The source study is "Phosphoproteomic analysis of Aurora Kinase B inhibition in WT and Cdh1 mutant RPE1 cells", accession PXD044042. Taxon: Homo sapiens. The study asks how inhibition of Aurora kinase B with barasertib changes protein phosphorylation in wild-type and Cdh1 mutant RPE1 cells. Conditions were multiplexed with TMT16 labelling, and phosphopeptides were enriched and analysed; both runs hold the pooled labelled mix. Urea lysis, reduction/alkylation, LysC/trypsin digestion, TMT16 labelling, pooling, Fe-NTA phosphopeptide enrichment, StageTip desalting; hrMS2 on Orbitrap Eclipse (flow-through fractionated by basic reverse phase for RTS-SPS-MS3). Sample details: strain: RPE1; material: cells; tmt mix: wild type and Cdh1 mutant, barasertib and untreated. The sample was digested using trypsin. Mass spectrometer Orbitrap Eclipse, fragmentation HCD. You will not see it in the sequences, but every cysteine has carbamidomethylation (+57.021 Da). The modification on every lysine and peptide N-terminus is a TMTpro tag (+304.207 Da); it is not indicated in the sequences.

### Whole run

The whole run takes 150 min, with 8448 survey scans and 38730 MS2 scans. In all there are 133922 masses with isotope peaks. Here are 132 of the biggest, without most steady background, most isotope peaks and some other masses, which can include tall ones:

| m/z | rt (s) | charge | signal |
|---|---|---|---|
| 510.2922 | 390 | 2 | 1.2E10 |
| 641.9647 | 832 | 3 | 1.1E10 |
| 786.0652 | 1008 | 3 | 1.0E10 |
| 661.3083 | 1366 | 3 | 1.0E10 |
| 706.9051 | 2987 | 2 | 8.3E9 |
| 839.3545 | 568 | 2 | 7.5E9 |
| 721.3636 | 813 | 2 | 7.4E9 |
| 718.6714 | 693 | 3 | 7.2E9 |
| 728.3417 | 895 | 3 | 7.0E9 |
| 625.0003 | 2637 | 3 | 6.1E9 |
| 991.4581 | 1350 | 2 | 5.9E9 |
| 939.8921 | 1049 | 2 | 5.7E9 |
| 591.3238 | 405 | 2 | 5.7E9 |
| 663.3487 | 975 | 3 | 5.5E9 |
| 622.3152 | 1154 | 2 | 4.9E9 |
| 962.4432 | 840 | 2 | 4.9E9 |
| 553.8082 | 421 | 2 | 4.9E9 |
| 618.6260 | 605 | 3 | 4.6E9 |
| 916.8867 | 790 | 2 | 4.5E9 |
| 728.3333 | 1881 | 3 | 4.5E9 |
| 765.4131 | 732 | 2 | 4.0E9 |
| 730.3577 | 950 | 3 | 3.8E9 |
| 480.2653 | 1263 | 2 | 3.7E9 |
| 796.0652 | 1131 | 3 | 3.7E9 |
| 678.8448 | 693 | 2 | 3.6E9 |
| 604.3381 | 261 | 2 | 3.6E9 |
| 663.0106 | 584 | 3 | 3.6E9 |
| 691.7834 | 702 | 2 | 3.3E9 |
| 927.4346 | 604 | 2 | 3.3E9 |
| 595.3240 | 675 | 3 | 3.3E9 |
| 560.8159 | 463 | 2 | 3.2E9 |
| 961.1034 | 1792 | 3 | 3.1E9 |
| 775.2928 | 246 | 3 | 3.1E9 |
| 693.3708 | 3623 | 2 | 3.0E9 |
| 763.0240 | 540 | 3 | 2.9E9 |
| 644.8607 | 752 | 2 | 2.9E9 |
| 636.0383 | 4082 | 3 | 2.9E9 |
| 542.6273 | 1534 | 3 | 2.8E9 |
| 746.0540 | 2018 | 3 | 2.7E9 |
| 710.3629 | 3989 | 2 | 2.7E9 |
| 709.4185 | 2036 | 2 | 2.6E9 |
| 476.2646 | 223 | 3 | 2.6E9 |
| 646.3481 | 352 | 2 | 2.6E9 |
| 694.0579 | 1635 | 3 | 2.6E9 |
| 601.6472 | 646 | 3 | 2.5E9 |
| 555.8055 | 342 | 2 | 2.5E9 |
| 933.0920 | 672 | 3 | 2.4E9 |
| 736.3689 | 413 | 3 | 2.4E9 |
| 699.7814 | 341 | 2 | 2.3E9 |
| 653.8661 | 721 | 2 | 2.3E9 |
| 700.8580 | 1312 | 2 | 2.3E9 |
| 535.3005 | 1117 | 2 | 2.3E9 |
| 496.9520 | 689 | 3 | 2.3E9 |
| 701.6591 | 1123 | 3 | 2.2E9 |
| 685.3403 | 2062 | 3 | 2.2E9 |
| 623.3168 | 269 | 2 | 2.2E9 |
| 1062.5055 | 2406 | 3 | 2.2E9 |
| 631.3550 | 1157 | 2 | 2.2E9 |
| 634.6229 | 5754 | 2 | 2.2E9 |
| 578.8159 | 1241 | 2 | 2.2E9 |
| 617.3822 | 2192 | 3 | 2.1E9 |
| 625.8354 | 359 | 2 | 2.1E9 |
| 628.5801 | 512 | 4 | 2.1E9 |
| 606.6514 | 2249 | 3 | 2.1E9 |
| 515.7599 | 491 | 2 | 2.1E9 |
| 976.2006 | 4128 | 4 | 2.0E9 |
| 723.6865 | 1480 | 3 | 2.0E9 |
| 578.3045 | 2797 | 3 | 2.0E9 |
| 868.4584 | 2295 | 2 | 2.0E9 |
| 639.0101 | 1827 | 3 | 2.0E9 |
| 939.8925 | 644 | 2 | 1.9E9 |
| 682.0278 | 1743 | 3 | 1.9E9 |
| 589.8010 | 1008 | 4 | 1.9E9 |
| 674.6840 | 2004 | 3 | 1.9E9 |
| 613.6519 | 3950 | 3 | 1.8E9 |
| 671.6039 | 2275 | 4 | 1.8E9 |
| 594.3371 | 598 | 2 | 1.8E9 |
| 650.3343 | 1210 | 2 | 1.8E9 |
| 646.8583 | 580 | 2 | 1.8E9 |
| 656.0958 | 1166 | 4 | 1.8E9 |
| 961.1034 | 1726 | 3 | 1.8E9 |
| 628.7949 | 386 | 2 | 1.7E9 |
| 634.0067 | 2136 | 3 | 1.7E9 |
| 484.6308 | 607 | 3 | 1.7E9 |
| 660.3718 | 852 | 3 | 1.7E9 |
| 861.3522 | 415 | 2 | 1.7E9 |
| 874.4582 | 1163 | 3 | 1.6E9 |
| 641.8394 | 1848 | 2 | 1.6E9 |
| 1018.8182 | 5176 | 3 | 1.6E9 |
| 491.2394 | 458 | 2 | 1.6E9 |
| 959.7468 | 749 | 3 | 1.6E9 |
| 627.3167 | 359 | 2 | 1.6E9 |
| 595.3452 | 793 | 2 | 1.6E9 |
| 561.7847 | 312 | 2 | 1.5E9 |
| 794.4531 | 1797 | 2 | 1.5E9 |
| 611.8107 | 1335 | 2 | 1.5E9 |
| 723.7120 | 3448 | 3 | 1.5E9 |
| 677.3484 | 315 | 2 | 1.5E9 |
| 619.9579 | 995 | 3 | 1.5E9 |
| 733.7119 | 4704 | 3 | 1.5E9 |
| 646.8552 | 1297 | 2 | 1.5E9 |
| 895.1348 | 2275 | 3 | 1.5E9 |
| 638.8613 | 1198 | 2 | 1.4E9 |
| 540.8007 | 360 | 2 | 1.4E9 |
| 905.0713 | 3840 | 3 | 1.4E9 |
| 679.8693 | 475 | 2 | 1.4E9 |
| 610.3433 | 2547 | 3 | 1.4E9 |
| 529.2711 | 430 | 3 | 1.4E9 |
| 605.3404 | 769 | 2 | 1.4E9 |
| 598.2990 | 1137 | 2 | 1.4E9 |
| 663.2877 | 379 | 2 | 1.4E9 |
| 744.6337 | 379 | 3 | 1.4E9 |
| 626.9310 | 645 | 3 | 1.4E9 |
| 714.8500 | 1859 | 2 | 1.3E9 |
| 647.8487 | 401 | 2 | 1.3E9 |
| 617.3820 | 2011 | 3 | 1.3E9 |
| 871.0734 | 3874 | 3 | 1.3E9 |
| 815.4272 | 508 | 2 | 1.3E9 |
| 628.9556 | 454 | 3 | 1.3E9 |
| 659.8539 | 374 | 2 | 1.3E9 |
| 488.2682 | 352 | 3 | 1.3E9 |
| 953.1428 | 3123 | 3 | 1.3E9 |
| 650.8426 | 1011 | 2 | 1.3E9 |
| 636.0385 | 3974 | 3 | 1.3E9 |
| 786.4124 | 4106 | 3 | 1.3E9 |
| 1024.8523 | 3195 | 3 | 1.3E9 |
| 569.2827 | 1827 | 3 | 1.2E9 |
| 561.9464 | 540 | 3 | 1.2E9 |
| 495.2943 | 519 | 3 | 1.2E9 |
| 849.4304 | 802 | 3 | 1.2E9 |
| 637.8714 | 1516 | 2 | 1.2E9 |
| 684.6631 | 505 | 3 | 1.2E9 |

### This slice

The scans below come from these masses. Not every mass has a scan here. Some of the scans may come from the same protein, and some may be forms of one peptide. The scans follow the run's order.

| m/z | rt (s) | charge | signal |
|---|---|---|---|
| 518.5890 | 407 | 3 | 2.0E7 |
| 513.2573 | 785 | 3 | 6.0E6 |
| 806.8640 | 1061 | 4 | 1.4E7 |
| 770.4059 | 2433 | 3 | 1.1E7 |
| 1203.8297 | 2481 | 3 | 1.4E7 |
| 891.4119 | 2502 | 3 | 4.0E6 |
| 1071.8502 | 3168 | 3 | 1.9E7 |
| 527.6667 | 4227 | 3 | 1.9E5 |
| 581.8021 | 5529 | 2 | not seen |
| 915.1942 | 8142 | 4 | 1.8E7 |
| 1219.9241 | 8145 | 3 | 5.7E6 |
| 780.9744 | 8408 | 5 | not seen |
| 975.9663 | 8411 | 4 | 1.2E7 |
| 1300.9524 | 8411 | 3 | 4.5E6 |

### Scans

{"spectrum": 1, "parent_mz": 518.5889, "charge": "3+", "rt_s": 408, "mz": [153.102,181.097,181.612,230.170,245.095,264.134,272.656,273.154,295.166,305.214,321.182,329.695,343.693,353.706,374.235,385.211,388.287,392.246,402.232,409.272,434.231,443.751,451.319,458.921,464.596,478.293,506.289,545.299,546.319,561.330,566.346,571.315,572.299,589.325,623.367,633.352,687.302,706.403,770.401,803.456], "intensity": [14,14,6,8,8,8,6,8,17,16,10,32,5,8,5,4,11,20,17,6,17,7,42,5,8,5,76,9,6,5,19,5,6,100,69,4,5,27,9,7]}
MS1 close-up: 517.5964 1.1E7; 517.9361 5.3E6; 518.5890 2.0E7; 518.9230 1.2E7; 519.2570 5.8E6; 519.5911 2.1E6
Candidate sequences:
- SNT[Phospho]PM[Oxidation]GDK [very strong]
Protein: E3 ubiquitin-protein ligase UBR4 (UBR4, Q5T4S7)
Matched peaks:
int(PM[Oxidation]) 245.095
tag ion 305.214
b1+ 392.246
y5-CH4SO++ 402.232
y5++ 434.231
y1+ 451.319
a2+ 478.293
b2+ 506.289
y2+ 566.346
b3-H3PO4+ 589.325
y3+ 623.367
b3+ 687.302
y4-CH4SO+ 706.403
y4+ 770.401
y5-CH4SO+ 803.456

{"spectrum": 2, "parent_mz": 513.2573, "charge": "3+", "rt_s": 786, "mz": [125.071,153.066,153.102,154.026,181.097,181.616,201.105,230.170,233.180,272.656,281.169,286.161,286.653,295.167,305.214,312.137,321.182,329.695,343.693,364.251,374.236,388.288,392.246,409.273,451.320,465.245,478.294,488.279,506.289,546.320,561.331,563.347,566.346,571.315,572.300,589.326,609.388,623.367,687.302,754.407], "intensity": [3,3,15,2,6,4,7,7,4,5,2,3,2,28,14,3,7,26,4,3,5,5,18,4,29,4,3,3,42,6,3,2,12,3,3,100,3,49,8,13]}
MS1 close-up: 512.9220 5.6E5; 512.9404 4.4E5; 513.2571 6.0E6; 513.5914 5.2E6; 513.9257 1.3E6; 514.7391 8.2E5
Compared with scan 1, this peptide measures about 15.99 Da lighter. Shared peaks include scan 1's b1+, b2+, b3+, y1+, y2+ and y3+. Moved by the same mass: that scan's y4+ to 754.407.
Candidate sequences:
- SNT[Phospho]PMGDK [very strong]
Protein: E3 ubiquitin-protein ligase UBR4 (UBR4, Q5T4S7)
Matched peaks:
tag ion 305.214
a1+ 364.251
b1+ 392.246
y1+ 451.320
a2+ 478.294
b2-H2O+ 488.279
b2+ 506.289
y2+ 566.346
b3-H3PO4+ 589.326
y3+ 623.367
b3+ 687.302
y4+ 754.407

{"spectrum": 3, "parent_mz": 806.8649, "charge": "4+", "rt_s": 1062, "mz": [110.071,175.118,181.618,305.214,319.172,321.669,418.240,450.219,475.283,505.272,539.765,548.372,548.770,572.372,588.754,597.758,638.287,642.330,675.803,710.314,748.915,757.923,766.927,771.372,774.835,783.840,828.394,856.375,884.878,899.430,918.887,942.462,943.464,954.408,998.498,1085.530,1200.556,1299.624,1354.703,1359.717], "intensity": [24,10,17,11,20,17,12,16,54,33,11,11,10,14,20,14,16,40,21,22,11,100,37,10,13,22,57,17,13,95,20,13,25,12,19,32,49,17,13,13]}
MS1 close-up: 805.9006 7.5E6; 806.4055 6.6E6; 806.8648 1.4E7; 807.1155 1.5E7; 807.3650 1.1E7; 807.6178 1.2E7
Candidate sequences:
- TS[Phospho]PADHGGSVGSESGGSAVDSVAGEHSVSGR [moderate]
- T[Phospho]SPADHGGSVGSESGGSAVDSVAGEHSVSGR [very weak]
Protein: E3 ubiquitin-protein ligase UBR4 (UBR4, Q5T4S7)
Matched peaks (first sequence):
imm. H 110.071
y1+ 175.118
tag ion 305.214
y3+ 319.172
y6++ 321.669
y4+ 418.240
y9++ 450.219
b2-H3PO4+ 475.283
y5+ 505.272
b9-H3PO4++ 548.770
b9-H2O++ 588.754
b9++ 597.758
b10-H2O++ 638.287
y6+ 642.330
b11++ 675.803
b12-H2O++ 710.314
y7+ 771.372
b13-H2O++ 774.835
b13++ 783.840
y8+ 828.394
b5+ 856.375
y9+ 899.430
b17-H2O++ 918.887
b18-H2O++ 954.408
y10+ 998.498
y11+ 1085.530
y12+ 1200.556
y13+ 1299.624

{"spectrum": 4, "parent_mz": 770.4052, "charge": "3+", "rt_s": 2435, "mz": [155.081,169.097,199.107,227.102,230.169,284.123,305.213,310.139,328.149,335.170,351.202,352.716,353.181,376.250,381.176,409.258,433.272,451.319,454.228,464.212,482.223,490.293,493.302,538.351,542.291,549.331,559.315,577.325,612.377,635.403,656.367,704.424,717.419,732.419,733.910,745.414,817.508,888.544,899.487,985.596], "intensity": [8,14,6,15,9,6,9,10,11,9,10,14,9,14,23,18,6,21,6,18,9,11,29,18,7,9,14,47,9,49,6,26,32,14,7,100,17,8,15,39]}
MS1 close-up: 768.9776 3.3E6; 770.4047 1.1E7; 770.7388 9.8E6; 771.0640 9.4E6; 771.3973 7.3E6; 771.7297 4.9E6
Candidate sequences:
- AGGSPAPGPETPAIS[Phospho]PSK [very strong]
Protein: Deoxyuridine 5'-triphosphate nucleotidohydrolase, mitochondrial (DUT, P33316)
Matched peaks:
int(PG) 155.081
int(PA) 169.097
int(TP) 199.107
int(PE) 227.102
int(GPE) 284.123
tag ion 305.213
int(PET-H2O) 310.139
int(PET) 328.149
y4-H3PO4++ 352.716
int(SPAP) 353.181
b1+ 376.250
int(PGPE) 381.176
y5-H3PO4++ 409.258
b2+ 433.272
y1+ 451.319
int(PGPET) 482.223
b3+ 490.293
y7-H3PO4++ 493.302
y2+ 538.351
y7++ 542.291
a4+ 549.331
b4-H2O+ 559.315
b4+ 577.325
y3+ 635.403
b5-H2O+ 656.367
y4-H3PO4+ 704.424
a6+ 717.419
y12-H3PO4++ 733.910
b6+ 745.414
y5-H3PO4+ 817.508
y6-H3PO4+ 888.544
b8+ 899.487
y7-H3PO4+ 985.596

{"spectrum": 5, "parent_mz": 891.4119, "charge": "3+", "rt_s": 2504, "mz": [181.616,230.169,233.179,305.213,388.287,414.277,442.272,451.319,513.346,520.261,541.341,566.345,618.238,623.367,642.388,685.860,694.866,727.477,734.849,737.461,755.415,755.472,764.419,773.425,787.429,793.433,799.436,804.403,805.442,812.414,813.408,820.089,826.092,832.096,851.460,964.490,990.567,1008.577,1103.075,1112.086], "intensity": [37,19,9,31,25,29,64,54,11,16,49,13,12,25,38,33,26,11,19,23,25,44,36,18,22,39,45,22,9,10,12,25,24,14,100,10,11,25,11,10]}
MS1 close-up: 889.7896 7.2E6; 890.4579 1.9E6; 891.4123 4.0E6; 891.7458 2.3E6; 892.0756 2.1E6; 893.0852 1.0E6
Against scan 2, the neutral mass is about 1134.46 Da heavier. Recurring here: that scan's y1+, y2+ and y3+.
Candidate sequences:
- HVTLPSS[Phospho]PRS[Phospho]NT[Phospho]PMGDK [moderate]
- HVTLPS[Phospho]S[Phospho]PRSNT[Phospho]PMGDK [very weak]
Protein: E3 ubiquitin-protein ligase UBR4 (UBR4, Q5T4S7)
Matched peaks (first sequence):
tag ion 305.213
a1+ 414.277
b1+ 442.272
y1+ 451.319
a2+ 513.346
b2+ 541.341
y2+ 566.345
y3+ 623.367
b3+ 642.388
a4+ 727.477
y10-H3PO4++ 734.849
b4-H2O+ 737.461
b4+ 755.472
y5+ 851.460
b7-H3PO4+ 1008.577

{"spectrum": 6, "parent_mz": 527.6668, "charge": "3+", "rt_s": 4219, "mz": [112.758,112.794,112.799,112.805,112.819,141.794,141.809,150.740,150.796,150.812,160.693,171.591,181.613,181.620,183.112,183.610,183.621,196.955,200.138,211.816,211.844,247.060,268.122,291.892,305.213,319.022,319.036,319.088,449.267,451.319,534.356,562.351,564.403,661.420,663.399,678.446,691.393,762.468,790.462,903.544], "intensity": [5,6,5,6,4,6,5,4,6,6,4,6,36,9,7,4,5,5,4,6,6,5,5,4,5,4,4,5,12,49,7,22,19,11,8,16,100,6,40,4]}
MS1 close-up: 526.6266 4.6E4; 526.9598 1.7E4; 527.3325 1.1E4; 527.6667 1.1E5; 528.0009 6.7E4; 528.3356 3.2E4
Candidate sequences:
- GSLEVLNLK [very strong]
Protein: Ribosome maturation protein SBDS (SBDS, Q9Y3A5)
Matched peaks:
tag ion 305.213
b2+ 449.267
y1+ 451.319
a3+ 534.356
b3+ 562.351
y2+ 564.403
y3-NH3+ 661.420
a4+ 663.399
y3+ 678.446
b4+ 691.393
a5+ 762.468
b5+ 790.462
b6+ 903.544

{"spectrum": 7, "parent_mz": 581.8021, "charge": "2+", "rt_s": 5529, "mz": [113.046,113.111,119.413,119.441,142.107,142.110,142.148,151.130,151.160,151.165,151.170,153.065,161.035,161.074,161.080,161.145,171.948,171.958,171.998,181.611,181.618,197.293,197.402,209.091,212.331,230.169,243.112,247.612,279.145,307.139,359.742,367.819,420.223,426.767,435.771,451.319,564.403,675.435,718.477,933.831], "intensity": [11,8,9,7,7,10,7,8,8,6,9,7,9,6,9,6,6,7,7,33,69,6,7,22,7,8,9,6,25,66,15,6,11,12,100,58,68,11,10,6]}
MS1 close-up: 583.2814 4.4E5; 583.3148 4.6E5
Candidate sequences: unidentified

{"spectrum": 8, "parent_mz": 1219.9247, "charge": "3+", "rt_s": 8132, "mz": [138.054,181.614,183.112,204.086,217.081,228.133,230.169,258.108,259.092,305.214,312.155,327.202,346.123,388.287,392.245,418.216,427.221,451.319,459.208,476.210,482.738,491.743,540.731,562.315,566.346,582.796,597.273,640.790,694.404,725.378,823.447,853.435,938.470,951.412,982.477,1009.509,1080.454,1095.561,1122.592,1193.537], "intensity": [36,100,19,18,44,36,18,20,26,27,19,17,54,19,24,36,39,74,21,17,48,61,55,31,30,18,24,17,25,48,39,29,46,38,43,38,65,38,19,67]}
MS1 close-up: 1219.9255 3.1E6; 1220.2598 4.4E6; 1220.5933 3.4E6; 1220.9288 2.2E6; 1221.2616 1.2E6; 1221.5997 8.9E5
Candidate sequences:
- STS[Phospho]YQELSEELVQVVENSELADEQDK [moderate]
- ST[Phospho]SYQELSEELVQVVENSELADEQDK [very weak]
Protein: Proton-activated chloride channel (PACC1, Q9H813)
Matched peaks (first sequence):
int(SE) 217.081
int(VQ) 228.133
int(QE) 258.108
int(EE) 259.092
tag ion 305.214
int(VQV) 327.202
int(SEE) 346.123
b1+ 392.245
y1+ 451.319
int(ELSE) 459.208
b3-H3PO4+ 562.315
y2+ 566.346
y3+ 694.404
b4-H3PO4+ 725.378
y4+ 823.447
b5-H3PO4+ 853.435
y5+ 938.470
b5+ 951.412
b6-H3PO4+ 982.477
y6+ 1009.509
b6+ 1080.454
b7-H3PO4+ 1095.561
y7+ 1122.592
b7+ 1193.537

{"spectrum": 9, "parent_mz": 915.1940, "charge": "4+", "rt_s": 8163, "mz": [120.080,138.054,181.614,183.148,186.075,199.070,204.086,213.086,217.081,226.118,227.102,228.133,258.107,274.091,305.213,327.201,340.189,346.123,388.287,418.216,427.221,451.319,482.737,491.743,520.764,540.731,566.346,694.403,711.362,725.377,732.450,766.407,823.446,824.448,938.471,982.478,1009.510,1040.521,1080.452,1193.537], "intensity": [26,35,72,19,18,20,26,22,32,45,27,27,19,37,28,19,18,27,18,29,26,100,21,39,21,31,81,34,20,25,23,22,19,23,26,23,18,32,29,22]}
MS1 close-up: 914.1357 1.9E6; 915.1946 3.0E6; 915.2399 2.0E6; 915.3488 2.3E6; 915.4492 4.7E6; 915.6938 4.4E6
Candidate sequences:
- STS[Phospho]YQELSEELVQVVENSELADEQDK [weak]
- ST[Phospho]SYQELSEELVQVVENSELADEQDK [very weak]
- S[Phospho]TSYQELSEELVQVVENSELADEQDK [very weak]
Protein: Proton-activated chloride channel (PACC1, Q9H813)
Matched peaks (first sequence):
tag ion 305.213
int(VQV) 327.201
int(SEE) 346.123
y1+ 451.319
y2+ 566.346
y3+ 694.403
b4-H3PO4+ 725.377
y4+ 823.446
y5+ 938.471
b6-H3PO4+ 982.478
y6+ 1009.510
b6+ 1080.452
b7+ 1193.537

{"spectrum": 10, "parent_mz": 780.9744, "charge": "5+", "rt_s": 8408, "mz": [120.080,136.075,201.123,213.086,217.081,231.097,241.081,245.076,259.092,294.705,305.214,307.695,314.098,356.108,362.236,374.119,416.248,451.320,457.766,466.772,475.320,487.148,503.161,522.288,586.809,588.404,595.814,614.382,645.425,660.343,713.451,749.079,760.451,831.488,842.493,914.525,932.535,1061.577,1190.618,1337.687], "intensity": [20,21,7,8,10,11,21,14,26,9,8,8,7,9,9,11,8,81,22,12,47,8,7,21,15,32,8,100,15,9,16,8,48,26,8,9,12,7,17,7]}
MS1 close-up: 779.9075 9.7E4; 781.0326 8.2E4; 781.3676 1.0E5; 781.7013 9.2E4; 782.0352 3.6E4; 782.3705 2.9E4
Candidate sequences:
- GLLGDATEEFIESLDSTTDEEEDEEEVYK [very strong]
Protein: E3 ubiquitin-protein ligase UBR4 (UBR4, Q5T4S7)
Matched peaks:
imm. F 120.080
imm. Y 136.075
int(SL) 201.123
int(TE-H2O) 213.086
int(ES) 217.081
int(TE) 231.097
int(EE-H2O) 241.081
int(DE) 245.076
int(EE) 259.092
tag ion 305.214
y2++ 307.695
int(DEE-H2O) 356.108
b1+ 362.236
int(DEE) 374.119
y1+ 451.320
b2+ 475.320
int(DEEE) 503.161
b3+ 588.404
y2+ 614.382
b4+ 645.425
y3+ 713.451
b5+ 760.451
b6+ 831.488
y4+ 842.493
b7-H2O+ 914.525
b7+ 932.535
b8+ 1061.577
b9+ 1190.618
b10+ 1337.687

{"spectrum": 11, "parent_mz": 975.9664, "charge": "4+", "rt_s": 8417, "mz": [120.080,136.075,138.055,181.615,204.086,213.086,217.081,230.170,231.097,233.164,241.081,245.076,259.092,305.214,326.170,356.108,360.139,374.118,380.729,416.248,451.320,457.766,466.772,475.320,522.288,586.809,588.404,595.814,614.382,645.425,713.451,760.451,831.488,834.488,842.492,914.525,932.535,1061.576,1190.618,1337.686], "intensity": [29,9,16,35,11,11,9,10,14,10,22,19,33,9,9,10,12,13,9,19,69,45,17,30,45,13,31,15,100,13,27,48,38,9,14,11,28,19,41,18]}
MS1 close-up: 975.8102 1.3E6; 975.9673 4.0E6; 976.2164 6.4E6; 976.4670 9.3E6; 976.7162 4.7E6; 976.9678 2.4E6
Same neutral mass as scan 10, at another charge and at about the same time. Shared peaks include scan 10's b7+, b8+, b9+, b10+, y1+, y2+, y3+ and y4+.
Candidate sequences:
- GLLGDATEEFIESLDSTTDEEEDEEEVYK [strong]
Protein: E3 ubiquitin-protein ligase UBR4 (UBR4, Q5T4S7)
Matched peaks:
imm. F 120.080
imm. Y 136.075
int(TE-H2O) 213.086
int(ES) 217.081
int(TE) 231.097
int(EE-H2O) 241.081
int(DE) 245.076
int(EE) 259.092
tag ion 305.214
int(DEE-H2O) 356.108
int(TEE) 360.139
int(DEE) 374.118
y1+ 451.320
b2+ 475.320
b3+ 588.404
y2+ 614.382
b4+ 645.425
y3+ 713.451
b5+ 760.451
b6+ 831.488
y4+ 842.492
b7-H2O+ 914.525
b7+ 932.535
b8+ 1061.576
b9+ 1190.618
b10+ 1337.686

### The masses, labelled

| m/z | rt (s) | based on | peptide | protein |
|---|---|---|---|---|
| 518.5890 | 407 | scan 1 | SNT[Phospho]PM[Oxidation]GDK | UBR4 |
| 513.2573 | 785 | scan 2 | SNT[Phospho]PMGDK | UBR4 |
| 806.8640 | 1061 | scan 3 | TS[Phospho]PADHGGSVGSESGGSAVDSVAGEHSVSGR (site uncertain) | UBR4 |
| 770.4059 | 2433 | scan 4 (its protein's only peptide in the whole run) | AGGSPAPGPETPAIS[Phospho]PSK | DUT (rests on one peptide) |
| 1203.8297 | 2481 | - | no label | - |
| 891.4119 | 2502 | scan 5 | HVTLPSS[Phospho]PRS[Phospho]NT[Phospho]PMGDK (site uncertain) | UBR4 |
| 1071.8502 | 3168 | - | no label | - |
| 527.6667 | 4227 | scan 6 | GSLEVLNLK | SBDS |
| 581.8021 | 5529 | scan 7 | no label | - |
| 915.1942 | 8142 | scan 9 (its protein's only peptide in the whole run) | STS[Phospho]YQELSEELVQVVENSELADEQDK (site uncertain) | PACC1 (rests on one peptide) |
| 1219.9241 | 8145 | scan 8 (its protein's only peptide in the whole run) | STS[Phospho]YQELSEELVQVVENSELADEQDK (site uncertain) | PACC1 (rests on one peptide) |
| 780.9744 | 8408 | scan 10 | GLLGDATEEFIESLDSTTDEEEDEEEVYK | UBR4 |
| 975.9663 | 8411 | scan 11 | GLLGDATEEFIESLDSTTDEEEDEEEVYK | UBR4 |
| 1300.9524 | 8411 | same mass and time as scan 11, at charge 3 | GLLGDATEEFIESLDSTTDEEEDEEEVYK | UBR4 |

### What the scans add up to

- Scans 1, 2, 3, 5, 10 and 11: 4 peptides of E3 ubiquitin-protein ligase UBR4 (UBR4, Q5T4S7). These scans cover residues 2713-2729, 2884-2914 and 4446-4474 of its 5183 residues.